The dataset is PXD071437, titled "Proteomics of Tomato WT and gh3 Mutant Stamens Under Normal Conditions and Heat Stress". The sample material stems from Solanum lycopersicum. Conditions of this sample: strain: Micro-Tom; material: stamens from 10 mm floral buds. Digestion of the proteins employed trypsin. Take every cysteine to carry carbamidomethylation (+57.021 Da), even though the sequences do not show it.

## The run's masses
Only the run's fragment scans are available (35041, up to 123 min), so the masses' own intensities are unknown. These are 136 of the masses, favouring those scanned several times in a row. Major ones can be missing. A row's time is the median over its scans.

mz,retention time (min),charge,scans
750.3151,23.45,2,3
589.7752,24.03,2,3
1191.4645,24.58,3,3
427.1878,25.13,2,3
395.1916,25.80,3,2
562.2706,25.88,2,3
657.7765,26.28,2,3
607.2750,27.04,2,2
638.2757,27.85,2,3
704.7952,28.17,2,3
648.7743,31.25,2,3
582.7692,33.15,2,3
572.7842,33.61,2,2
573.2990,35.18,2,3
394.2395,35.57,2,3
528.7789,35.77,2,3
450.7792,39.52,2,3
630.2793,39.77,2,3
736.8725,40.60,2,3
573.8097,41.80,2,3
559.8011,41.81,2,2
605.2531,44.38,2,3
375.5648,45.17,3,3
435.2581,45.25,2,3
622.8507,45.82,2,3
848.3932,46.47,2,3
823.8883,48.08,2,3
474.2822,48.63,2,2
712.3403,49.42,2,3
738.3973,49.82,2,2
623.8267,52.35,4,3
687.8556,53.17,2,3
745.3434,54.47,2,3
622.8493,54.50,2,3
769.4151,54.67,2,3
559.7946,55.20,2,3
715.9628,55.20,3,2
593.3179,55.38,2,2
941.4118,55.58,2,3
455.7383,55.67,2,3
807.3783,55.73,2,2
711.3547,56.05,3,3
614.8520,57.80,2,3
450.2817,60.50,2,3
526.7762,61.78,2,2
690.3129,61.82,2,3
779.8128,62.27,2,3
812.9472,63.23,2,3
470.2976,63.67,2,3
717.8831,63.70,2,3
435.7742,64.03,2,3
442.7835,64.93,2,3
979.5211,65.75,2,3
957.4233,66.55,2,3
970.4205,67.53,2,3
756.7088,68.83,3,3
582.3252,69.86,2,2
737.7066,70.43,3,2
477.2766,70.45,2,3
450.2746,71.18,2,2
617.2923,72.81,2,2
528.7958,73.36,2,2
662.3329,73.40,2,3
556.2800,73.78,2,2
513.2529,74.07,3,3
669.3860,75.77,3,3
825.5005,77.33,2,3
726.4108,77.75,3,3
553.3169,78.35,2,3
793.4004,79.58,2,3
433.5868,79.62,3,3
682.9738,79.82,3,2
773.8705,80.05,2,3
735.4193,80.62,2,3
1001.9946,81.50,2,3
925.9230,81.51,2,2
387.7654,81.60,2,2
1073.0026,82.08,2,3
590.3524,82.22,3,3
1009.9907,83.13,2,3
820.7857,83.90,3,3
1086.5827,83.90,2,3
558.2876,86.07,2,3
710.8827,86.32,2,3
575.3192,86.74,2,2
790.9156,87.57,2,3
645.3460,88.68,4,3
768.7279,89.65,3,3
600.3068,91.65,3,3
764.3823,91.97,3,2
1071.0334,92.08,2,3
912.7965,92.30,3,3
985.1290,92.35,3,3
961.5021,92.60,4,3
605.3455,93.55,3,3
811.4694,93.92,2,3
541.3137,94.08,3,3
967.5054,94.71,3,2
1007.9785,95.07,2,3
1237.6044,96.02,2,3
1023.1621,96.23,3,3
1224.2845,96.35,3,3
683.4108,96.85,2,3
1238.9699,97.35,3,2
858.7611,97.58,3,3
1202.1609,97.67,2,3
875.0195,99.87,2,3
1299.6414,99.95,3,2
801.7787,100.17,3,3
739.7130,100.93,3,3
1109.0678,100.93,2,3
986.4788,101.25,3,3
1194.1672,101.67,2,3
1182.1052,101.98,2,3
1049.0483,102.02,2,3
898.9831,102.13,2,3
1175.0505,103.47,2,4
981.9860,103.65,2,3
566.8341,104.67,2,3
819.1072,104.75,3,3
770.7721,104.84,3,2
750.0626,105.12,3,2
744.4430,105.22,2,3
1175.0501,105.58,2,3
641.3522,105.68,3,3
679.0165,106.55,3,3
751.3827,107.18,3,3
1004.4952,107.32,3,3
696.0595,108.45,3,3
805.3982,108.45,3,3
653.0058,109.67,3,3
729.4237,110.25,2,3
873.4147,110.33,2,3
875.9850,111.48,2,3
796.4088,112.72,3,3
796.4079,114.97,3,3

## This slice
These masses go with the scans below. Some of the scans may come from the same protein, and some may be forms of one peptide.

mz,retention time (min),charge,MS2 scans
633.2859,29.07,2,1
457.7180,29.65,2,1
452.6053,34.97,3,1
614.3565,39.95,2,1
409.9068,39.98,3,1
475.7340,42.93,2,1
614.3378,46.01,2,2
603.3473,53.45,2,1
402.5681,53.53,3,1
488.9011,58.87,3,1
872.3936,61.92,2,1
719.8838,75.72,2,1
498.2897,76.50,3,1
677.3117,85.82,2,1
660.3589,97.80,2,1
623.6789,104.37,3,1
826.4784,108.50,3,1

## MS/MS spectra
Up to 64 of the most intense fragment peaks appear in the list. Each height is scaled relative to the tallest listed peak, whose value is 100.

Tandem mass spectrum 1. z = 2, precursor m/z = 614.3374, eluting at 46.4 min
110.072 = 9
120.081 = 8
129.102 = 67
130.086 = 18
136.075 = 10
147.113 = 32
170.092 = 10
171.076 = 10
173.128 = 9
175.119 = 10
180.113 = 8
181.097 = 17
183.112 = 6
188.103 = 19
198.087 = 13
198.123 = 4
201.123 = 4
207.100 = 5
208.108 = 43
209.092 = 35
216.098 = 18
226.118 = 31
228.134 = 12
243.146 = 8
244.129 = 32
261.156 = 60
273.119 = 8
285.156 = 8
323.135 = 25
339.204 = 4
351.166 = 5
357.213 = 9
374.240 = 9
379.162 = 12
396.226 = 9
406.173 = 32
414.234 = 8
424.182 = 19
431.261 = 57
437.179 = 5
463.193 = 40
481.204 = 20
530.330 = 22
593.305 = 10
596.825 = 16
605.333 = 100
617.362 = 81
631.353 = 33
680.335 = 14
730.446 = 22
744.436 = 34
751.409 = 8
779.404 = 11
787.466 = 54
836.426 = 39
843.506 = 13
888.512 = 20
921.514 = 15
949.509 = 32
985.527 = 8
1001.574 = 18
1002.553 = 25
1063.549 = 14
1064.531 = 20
Candidate: QPNTGISVGLNK
Match confidence: tentative, 50%
Close rivals: QPNTGLSVGLNK, tentative, 50%
Mass alone cannot separate the I and L versions.
Protein: 60S ribosomal protein L36 (A0A3Q7GUG2)
Assignments for the first candidate:
129.10,y1-H2O+
130.09,y1-NH3+
147.11,y1+
173.13,int(IS-CO)
183.11,int(IS-H2O)
188.10,int(NT-CO)
198.09,int(NT-H2O)
198.12,a2+
201.12,int(IS)
208.11,b2-H2O+
209.09,b2-NH3+
216.10,int(NT)
226.12,b2+
228.13,int(LN)
243.15,y2-H2O+
244.13,y2-NH3+
261.16,y2+
273.12,int(NTG)
285.16,int(GLN)
323.14,b3-NH3+
357.21,y3-NH3+
374.24,y3+
414.23,y4-NH3+
424.18,b4-NH3+
431.26,y4+
481.20,b5-NH3+
530.33,y5+
593.31,b6-H2O+
605.33,parent-H2O++
617.36,y6+
680.34,b7-H2O+
730.45,y7+
779.40,b8-H2O+
787.47,y8+
836.43,b9-H2O+
888.51,y9+
949.51,b10-H2O+
985.53,y10-NH3+
1002.55,y10+
1063.55,b11-H2O+
1064.53,b11-NH3+

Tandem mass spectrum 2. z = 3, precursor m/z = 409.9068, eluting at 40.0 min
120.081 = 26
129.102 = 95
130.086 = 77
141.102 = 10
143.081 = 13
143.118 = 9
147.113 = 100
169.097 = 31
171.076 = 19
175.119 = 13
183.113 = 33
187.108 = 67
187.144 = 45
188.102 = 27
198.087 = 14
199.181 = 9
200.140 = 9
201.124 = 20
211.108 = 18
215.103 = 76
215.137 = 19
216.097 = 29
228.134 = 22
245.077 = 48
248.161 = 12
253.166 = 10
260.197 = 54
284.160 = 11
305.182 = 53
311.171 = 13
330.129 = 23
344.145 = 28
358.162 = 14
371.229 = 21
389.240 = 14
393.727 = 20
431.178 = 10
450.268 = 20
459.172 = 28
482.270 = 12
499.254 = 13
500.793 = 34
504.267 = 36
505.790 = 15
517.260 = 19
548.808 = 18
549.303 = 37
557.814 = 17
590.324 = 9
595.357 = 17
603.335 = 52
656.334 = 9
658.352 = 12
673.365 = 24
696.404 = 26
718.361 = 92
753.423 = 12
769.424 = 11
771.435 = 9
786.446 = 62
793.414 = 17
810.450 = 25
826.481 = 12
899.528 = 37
Candidate: INTLIRPDGTK
Match confidence: firm, 99%
Protein: 60S ribosomal protein L23A (LOC101246658, A0A3Q7HVY6)
Assignments:
129.10,y1-H2O+
130.09,y1-NH3+
147.11,y1+
200.14,a2+
211.11,b2-NH3+
228.13,b2+
248.16,y2+
305.18,y3+
311.17,b3-H2O+
393.73,y7++
450.27,y8++
482.27,b9-NH3++
499.25,y5-H2O+
500.79,y9++
517.26,y5+
548.81,y10-H2O++
549.30,y10-NH3++
557.81,y10++
656.33,y6-NH3+
673.37,y6+
769.42,y7-NH3+
786.45,y7+
899.53,y8+

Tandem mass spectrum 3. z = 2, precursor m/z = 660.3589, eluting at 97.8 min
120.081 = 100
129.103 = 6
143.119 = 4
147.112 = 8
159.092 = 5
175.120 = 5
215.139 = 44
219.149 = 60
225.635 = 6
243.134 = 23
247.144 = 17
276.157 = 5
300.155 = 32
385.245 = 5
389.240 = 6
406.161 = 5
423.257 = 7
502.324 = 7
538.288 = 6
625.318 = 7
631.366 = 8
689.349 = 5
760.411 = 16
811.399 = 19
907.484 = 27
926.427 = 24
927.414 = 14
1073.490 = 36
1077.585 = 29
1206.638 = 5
Candidate: LEGLFEELLEK
Match confidence: firm, 99%
Protein: Pentacotripeptide-repeat region of PRORP domain-containing protein (LOC101250372, A0A3Q7FF92)
Assignments:
120.08,imm(F)
129.10,y1-H2O+
147.11,y1+
215.14,a2+
243.13,b2+
276.16,y2+
300.16,b3+
389.24,y3+
406.16,int(FEE)
502.32,y4+
631.37,y5+
689.35,b6+
760.41,y6+
907.48,y7+
1077.59,y9+
1206.64,y10+
Another precursor seems to contribute: VFFDWSDYLK (2+, m/z 660.32): b2+ 247.14, y3+ 423.26, y4+ 538.29, y5+ 625.32, y6+ 811.40, y7+ 926.43, y8+ 1073.49

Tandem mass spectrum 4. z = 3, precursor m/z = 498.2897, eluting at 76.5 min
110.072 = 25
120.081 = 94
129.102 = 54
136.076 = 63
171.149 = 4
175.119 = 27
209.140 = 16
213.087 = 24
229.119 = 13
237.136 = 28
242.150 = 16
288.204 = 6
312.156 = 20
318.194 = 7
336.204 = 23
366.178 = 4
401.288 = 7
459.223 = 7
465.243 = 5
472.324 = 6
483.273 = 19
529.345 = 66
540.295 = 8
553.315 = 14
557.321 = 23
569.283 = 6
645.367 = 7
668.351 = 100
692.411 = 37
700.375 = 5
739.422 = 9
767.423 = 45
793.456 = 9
Candidate: LKPDVFTYGALIR
Match confidence: firm, 99%
Protein: Pentacotripeptide-repeat region of PRORP domain-containing protein (LOC101250372, A0A3Q7FF92)
Assignments:
120.08,imm(F)
136.08,imm(Y)
175.12,y1+
242.15,int(GAL)
288.20,y2+
312.16,int(PDV)
401.29,y3+
459.22,int(PDVF)
472.32,y4+
529.35,y5+
692.41,y6+
793.46,y7+

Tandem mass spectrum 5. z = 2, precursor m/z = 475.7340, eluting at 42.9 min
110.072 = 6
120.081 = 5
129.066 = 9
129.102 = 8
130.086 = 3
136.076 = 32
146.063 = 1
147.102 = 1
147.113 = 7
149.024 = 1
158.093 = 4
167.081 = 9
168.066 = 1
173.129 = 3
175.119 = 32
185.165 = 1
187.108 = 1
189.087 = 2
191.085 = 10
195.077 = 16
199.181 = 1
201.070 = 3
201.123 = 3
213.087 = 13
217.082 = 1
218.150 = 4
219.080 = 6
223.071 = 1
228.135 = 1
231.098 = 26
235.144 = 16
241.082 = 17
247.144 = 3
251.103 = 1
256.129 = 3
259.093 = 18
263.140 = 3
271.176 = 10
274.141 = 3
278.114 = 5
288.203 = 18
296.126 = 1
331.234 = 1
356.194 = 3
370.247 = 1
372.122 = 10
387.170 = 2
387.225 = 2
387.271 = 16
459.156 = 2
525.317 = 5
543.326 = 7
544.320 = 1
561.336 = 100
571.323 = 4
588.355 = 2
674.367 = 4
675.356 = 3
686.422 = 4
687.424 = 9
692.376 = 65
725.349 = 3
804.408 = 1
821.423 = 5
Candidate: EEMSSVLR
Match confidence: firm, 99%
Protein: 60S ribosomal protein L36 (A0A3Q7GUG2)
Assignments:
158.09,y1-NH3+
175.12,y1+
187.11,int(SV)
191.09,int(MS-CO)
201.07,int(MS-H2O)
219.08,int(MS)
231.10,a2+
241.08,b2-H2O+
256.13,int(SSV-H2O)
259.09,b2+
271.18,y2-NH3+
274.14,int(SSV)
288.20,y2+
370.25,y3-NH3+
372.12,b3-H2O+
387.23,int(SSVL)
387.27,y3+
459.16,b4-H2O+
543.33,y5-H2O+
561.34,y5+
674.37,y6-H2O+
675.36,y6-NH3+
692.38,y6+
821.42,y7+

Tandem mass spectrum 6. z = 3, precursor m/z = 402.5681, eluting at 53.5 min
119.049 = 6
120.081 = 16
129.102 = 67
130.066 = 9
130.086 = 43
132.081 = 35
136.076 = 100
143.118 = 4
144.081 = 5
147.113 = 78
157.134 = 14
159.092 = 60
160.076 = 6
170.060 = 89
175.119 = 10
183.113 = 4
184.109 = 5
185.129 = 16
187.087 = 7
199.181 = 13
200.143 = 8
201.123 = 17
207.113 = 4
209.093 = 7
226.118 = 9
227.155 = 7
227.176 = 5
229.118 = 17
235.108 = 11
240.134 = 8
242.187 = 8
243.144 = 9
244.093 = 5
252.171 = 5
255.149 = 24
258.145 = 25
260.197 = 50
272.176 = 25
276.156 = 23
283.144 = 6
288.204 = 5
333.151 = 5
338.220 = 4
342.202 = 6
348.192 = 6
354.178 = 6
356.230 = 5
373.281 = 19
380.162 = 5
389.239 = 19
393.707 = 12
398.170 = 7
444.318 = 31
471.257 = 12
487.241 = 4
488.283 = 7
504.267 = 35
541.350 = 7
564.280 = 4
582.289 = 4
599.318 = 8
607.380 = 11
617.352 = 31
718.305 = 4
Candidate: NKLDQYAILK
Match confidence: firm, 99%
Protein: 60S ribosomal protein L23A (LOC101246658, A0A3Q7HVY6)
Assignments:
129.10,y1-H2O+
130.09,y1-NH3+
136.08,imm(Y)
147.11,y1+
226.12,b2-NH3+
242.19,y2-H2O+
243.14,b2+
260.20,y2+
338.22,b3-H2O+
348.19,int(YAI)
356.23,b3+
373.28,y3+
444.32,y4+
471.26,b4+
582.29,b5-NH3+
599.32,b5+
607.38,y5+

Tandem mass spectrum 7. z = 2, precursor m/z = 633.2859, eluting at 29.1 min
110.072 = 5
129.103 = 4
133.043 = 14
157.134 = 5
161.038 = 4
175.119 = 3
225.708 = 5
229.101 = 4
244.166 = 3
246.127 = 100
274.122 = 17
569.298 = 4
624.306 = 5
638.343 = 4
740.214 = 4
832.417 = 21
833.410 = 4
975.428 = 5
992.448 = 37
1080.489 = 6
Candidate: CICYSRNHR
Match confidence: tentative, 60%
Close rivals: CICGGDQNTIK, speculative, 15%
The fragments do not clearly separate these candidates.
Protein: Pentacotripeptide-repeat region of PRORP domain-containing protein (A0A3Q7IQE1), if the peptide is right
Assignments for the first candidate:
110.07,imm(H)
133.04,a1+
175.12,y1+
246.13,a2+
274.12,b2+
832.42,y6+
975.43,y7-NH3+
992.45,y7+

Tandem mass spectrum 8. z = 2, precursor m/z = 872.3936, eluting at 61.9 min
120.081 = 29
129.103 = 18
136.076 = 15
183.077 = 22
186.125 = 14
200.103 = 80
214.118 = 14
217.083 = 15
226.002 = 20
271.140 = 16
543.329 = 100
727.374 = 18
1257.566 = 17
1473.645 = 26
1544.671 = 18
Candidate: AQASEDSAAADAFTNFK
Match confidence: good, 90%
Protein: peroxidase (A0A3Q7FU03)
Assignments:
120.08,imm(F)
129.10,y1-H2O+
183.08,b2-NH3+
200.10,b2+
214.12,int(AAA)
217.08,int(SE)
271.14,b3+
727.37,y6+
1257.57,y12+
1473.65,y14+
1544.67,y15+

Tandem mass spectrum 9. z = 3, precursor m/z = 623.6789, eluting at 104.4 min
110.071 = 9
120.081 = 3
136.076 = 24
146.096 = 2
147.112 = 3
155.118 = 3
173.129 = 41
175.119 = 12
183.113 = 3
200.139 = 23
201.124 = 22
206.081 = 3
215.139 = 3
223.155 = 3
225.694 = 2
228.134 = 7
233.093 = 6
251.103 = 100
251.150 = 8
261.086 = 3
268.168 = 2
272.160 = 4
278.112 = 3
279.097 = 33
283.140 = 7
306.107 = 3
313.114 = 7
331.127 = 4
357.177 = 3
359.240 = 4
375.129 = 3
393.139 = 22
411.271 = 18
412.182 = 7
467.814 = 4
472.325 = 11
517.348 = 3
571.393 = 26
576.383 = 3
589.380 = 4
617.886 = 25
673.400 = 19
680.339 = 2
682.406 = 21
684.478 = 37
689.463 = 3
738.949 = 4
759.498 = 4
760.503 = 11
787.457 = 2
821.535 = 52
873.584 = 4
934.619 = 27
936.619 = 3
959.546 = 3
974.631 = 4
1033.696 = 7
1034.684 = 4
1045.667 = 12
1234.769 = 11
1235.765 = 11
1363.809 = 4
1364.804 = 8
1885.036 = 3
Candidate: DYNIEGGSVLHLVLALR
Match confidence: firm, 99%
Protein: Ubiquitin-like domain-containing protein (A0A3Q7I9N5)
Assignments:
110.07,imm(H)
136.08,imm(Y)
175.12,y1+
200.14,int(NI-CO)
223.16,int(LH-CO)
228.13,int(NI)
251.10,a2+
251.15,int(LH)
261.09,b2-H2O+
278.11,int(YN)
279.10,b2+
331.13,int(EGGS)
357.18,int(NIE)
359.24,y3+
375.13,b3-H2O+
393.14,b3+
411.27,y7++
467.81,y8++
472.33,y4+
517.35,y9++
571.39,y5+
589.38,y11++
617.89,y12++
673.40,y13-H2O++
682.41,y13++
684.48,y6+
738.95,y14++
787.46,y15-NH3++
821.54,y7+
934.62,y8+
1033.70,y9+
1234.77,y12+
1235.77,y12+ M+1
1363.81,y13+

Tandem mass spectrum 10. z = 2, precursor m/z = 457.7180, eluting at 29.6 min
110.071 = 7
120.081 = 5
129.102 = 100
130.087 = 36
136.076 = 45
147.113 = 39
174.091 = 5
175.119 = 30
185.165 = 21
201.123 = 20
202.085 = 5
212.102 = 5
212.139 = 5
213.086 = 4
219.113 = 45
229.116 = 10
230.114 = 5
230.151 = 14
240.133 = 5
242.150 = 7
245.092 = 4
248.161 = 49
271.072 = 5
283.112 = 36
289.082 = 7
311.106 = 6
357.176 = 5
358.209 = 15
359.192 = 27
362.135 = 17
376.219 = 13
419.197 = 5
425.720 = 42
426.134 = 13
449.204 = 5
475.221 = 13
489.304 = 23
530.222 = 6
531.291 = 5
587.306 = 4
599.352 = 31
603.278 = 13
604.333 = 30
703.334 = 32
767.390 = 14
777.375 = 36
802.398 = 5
Candidate: M[Oxidation]YDIQTK
Match confidence: firm, 99%
Protein: 60S ribosomal protein L23A (LOC101246658, A0A3Q7HVY6)
Assignments:
129.10,y1-H2O+
130.09,y1-NH3+
136.08,imm(Y)
147.11,y1+
201.12,int(DI-CO)
212.10,int(QT-H2O)
229.12,int(DI)
230.11,int(QT)
230.15,y2-H2O+
242.15,int(IQ)
248.16,y2+
283.11,a2+
311.11,b2+
357.18,int(DIQ)
358.21,y3-H2O+
359.19,y3-NH3+
362.14,b3-CH4SO+
376.22,y3+
425.72,parent-CH4SO++
426.13,b3+
449.20,parent-NH3++
475.22,b4-CH4SO+
489.30,y4+
587.31,y5-NH3+
603.28,b5-CH4SO+
604.33,y5+
767.39,y6+

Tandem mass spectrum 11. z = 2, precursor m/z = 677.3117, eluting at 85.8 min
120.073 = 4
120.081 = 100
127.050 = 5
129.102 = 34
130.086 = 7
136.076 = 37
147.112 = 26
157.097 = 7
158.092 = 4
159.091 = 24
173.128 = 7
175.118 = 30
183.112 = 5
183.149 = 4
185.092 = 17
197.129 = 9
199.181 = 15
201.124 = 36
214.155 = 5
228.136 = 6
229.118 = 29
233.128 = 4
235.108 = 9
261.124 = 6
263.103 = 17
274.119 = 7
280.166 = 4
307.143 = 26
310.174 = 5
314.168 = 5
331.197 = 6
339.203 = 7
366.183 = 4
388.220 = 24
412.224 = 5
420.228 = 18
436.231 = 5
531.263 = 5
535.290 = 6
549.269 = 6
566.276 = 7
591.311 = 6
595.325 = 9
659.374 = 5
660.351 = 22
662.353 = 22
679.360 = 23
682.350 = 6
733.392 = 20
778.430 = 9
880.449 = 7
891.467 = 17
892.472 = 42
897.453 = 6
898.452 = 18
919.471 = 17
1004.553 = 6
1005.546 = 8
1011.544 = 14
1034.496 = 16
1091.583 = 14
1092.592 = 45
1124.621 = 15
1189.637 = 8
Candidate: GDFDWALELCK
Match confidence: firm, 99%
Protein: Pentacotripeptide-repeat region of PRORP domain-containing protein (LOC101250372, A0A3Q7FF92)
Assignments:
120.08,imm(F)
129.10,y1-H2O+
130.09,y1-NH3+
147.11,y1+
159.09,imm(W)
307.14,y2+
314.17,int(ALE)
420.23,y3+
531.26,y4-H2O+
549.27,y4+
662.35,y5+
733.39,y6+
919.47,y7+
1034.50,y8+

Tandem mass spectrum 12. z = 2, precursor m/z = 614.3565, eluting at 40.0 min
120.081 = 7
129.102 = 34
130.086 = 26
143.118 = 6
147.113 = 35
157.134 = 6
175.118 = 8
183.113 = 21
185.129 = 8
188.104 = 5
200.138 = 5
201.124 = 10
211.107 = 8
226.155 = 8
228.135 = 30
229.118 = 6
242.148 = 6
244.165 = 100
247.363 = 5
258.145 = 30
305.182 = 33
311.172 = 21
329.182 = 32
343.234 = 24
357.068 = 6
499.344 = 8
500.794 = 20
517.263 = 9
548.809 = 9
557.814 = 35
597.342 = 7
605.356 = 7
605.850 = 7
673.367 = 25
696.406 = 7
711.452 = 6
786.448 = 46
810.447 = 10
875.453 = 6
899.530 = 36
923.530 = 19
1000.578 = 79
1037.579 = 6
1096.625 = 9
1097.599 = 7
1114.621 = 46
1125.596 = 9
The same neutral mass as scan 2, in a different charge state and at about the same time. Shared peaks include that scan's y1+, y3+, y5+, y6+, y7+, y8+, y9++ and y10++.
Candidate: INTLIRPDGTK
Match confidence: firm, 99%
Protein: 60S ribosomal protein L23A (LOC101246658, A0A3Q7HVY6)
Assignments:
129.10,y1-H2O+
130.09,y1-NH3+
147.11,y1+
200.14,a2+
211.11,b2-NH3+
228.14,b2+
305.18,y3+
311.17,b3-H2O+
329.18,b3+
500.79,y9++
517.26,y5+
548.81,y10-H2O++
557.81,y10++
605.36,parent-H2O++
673.37,y6+
711.45,b6+
786.45,y7+
899.53,y8+
923.53,b8+
1000.58,y9+
1097.60,y10-NH3+
1114.62,y10+

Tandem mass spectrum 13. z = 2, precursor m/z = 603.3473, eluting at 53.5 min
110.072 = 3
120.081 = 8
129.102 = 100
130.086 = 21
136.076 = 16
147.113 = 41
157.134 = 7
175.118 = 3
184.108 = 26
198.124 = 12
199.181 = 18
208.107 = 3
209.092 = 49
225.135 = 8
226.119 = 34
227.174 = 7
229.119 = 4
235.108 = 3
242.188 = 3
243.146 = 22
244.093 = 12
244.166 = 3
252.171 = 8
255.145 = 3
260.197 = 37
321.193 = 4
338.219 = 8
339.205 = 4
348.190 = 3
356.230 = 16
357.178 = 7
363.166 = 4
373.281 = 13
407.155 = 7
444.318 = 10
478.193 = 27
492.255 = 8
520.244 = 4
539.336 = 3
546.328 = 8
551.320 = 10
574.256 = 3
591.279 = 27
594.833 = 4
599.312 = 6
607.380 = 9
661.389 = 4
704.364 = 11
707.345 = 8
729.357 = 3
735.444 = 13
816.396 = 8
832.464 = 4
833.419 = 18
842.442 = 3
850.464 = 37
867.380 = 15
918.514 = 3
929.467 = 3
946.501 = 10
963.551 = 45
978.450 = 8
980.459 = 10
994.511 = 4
Same neutral mass as scan 6, in a different charge state and at about the same time. The peaks in common include scan 6's b2+, b3+, b5+, y1+, y2+, y3+, y4+ and y5+.
Candidate: NKLDQYAILK
Match confidence: firm, 99%
Protein: 60S ribosomal protein L23A (LOC101246658, A0A3Q7HVY6)
Assignments:
129.10,y1-H2O+
130.09,y1-NH3+
136.08,imm(Y)
147.11,y1+
199.18,int(IL-CO)
225.14,b2-H2O+
226.12,b2-NH3+
227.17,int(IL)
229.12,int(LD)
235.11,int(YA)
242.19,y2-H2O+
243.15,b2+
244.09,int(DQ)
260.20,y2+
338.22,b3-H2O+
339.21,b3-NH3+
348.19,int(YAI)
356.23,b3+
357.18,int(LDQ)
363.17,int(QYA)
373.28,y3+
407.16,int(DQY)
444.32,y4+
478.19,int(DQYA)
520.24,int(LDQY)
546.33,y9++
594.83,parent-NH3++
599.31,b5+
607.38,y5+
735.44,y6+
816.40,b7-NH3+
832.46,y7-H2O+
833.42,b7+
850.46,y7+
929.47,b8-NH3+
946.50,b8+
963.55,y8+

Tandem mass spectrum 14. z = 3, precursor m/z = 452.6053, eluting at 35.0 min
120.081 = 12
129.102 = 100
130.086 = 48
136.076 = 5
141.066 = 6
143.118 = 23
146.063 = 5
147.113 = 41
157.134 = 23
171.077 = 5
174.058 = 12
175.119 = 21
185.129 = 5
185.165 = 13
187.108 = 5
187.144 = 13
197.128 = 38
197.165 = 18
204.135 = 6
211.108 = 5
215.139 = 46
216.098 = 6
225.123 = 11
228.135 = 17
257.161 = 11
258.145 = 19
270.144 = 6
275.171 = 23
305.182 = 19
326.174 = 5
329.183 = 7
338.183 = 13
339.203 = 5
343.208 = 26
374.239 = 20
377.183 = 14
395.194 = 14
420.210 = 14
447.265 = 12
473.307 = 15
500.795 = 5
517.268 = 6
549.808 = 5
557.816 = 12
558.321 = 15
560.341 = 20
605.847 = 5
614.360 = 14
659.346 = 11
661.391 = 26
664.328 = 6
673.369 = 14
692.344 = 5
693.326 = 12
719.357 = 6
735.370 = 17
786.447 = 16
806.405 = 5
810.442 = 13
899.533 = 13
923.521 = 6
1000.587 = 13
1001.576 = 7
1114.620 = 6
Against scan 2, this peptide measures about 128.10 Da heavier. Shared peaks include that scan's y1+, y3+, y5+, y6+, y7+, y8+, y9++ and y10++.
Candidate: KINTLIRPDGTK
Match confidence: firm, 99%
Protein: 60S ribosomal protein L23A (LOC101246658, A0A3Q7HVY6)
Assignments:
129.10,y1-H2O+
130.09,y1-NH3+
147.11,y1+
305.18,y3+
329.18,int(INT)
339.20,b3-NH3+
420.21,y4+
500.80,y9++
517.27,y5+
557.82,y10++
558.32,y10++ M+1
605.85,y11-NH3++
614.36,y11++
673.37,y6+
786.45,y7+
899.53,y8+
1000.59,y9+
1114.62,y10+
Another precursor seems to contribute: ELTSVVQK (2+, m/z 452.26): y2+ 275.17, y3+ 374.24, y4+ 473.31, y5+ 560.34, y6+ 661.39

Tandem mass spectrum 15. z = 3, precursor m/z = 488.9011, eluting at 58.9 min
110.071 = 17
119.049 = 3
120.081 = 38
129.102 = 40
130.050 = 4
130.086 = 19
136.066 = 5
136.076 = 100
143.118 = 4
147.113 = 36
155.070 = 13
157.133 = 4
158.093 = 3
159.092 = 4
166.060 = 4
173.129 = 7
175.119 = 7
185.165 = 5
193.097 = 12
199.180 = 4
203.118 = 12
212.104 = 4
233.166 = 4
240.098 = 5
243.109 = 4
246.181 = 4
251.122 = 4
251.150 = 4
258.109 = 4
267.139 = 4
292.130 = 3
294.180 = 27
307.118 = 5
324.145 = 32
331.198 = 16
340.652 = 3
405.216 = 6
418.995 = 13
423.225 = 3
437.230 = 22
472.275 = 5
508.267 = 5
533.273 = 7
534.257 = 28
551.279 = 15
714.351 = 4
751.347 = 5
Candidate: WHLAEGGYQEFK
Match confidence: firm, 99%
Protein: peroxidase (A0A3Q7FU03)
Assignments:
110.07,imm(H)
120.08,imm(F)
129.10,y1-H2O+
130.09,y1-NH3+
136.08,imm(Y)
147.11,y1+
159.09,imm(W)
240.10,int(QE-H2O)
251.15,int(HL)
258.11,int(QE)
267.14,y4-H2O++
292.13,int(YQ)
294.18,y2+
324.15,b2+
405.22,y3-H2O+
423.23,y3+
437.23,b3+
508.27,b4+
533.27,y4-H2O+
534.26,y4-NH3+
551.28,y4+
714.35,y5+
751.35,b7+

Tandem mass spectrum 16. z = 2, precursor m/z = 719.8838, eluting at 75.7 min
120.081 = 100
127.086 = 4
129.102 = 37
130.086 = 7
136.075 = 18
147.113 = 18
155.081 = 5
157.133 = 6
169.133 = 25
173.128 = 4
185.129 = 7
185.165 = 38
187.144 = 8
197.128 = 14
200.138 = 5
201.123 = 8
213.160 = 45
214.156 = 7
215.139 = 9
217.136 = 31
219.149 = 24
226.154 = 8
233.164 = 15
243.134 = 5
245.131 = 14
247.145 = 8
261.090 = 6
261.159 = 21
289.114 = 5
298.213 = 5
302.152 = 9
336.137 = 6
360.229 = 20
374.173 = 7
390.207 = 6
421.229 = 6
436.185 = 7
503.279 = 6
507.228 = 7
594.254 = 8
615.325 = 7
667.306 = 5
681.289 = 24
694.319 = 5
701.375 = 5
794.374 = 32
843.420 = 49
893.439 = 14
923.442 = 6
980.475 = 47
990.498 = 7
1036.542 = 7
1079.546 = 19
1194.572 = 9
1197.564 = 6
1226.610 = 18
Candidate: VIFVSVISSACEK
Match confidence: firm, 99%
Protein: Pentacotripeptide-repeat region of PRORP domain-containing protein (LOC101250372, A0A3Q7FF92)
Assignments:
120.08,imm(F)
129.10,y1-H2O+
130.09,y1-NH3+
147.11,y1+
173.13,int(IS-CO)
185.17,a2+
201.12,int(IS)
213.16,b2+
219.15,int(FV-CO)
233.16,int(IF-CO)
247.15,int(FV)
261.16,int(IF)
360.23,b3+
436.19,y3+
507.23,y4+
594.25,y5+
681.29,y6+
794.37,y7+
893.44,y8+
980.48,y9+
1079.55,y10+
1226.61,y11+

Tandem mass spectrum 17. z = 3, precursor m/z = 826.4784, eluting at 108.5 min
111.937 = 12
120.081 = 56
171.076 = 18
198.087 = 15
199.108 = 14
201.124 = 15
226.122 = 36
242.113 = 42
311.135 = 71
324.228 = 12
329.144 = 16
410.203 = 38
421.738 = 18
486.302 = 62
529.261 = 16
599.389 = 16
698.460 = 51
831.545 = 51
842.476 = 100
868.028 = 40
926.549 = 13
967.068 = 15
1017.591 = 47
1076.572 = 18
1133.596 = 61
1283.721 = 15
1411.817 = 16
Candidate: unknown

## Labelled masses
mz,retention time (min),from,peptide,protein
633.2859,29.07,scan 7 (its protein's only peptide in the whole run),CICYSRNHR (uncertain),"Pentacotripeptide-repeat region of PRORP domain-containing protein (A0A3Q7IQE1), if the peptide is right (rests on one peptide)"
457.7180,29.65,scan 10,M[Oxidation]YDIQTK,60S ribosomal protein L23A (A0A3Q7HVY6)
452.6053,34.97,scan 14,KINTLIRPDGTK,60S ribosomal protein L23A (A0A3Q7HVY6)
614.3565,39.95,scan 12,INTLIRPDGTK,60S ribosomal protein L23A (A0A3Q7HVY6)
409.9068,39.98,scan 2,INTLIRPDGTK,60S ribosomal protein L23A (A0A3Q7HVY6)
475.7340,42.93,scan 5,EEMSSVLR,60S ribosomal protein L36 (A0A3Q7GUG2)
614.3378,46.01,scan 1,QPNTGISVGLNK (I or L uncertain),60S ribosomal protein L36 (A0A3Q7GUG2)
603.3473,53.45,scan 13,NKLDQYAILK,60S ribosomal protein L23A (A0A3Q7HVY6)
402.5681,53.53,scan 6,NKLDQYAILK,60S ribosomal protein L23A (A0A3Q7HVY6)
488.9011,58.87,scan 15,WHLAEGGYQEFK,peroxidase (A0A3Q7FU03)
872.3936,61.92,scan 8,AQASEDSAAADAFTNFK,peroxidase (A0A3Q7FU03)
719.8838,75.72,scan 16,VIFVSVISSACEK,Pentacotripeptide-repeat region of PRORP domain-containing protein (A0A3Q7FF92)
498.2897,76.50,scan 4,LKPDVFTYGALIR,Pentacotripeptide-repeat region of PRORP domain-containing protein (A0A3Q7FF92)
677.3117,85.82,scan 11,GDFDWALELCK,Pentacotripeptide-repeat region of PRORP domain-containing protein (A0A3Q7FF92)
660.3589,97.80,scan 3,LEGLFEELLEK,Pentacotripeptide-repeat region of PRORP domain-containing protein (A0A3Q7FF92)
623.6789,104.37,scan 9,DYNIEGGSVLHLVLALR,Ubiquitin-like domain-containing protein (A0A3Q7I9N5)
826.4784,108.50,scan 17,unknown,-

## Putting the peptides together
- Scans 1 and 5: 2 peptides of 60S ribosomal protein L36 (A0A3Q7GUG2). These scans cover residues 41-52 and 127-134 of its 146 residues.
- Scans 2, 6, 10, 12, 13 and 14: 4 peptides of 60S ribosomal protein L23A (LOC101246658, A0A3Q7HVY6). These scans cover residues 66-75 and 113-131 of its 153 residues.
- Scans 3, 4, 11 and 16: 4 peptides of Pentacotripeptide-repeat region of PRORP domain-containing protein (LOC101250372, A0A3Q7FF92). These scans cover residues 145-155, 263-275 and 303-326 of its 379 residues.
- Scans 8 and 15: 2 peptides of peroxidase (A0A3Q7FU03). These scans cover residues 404-420 and 480-491 of its 548 residues.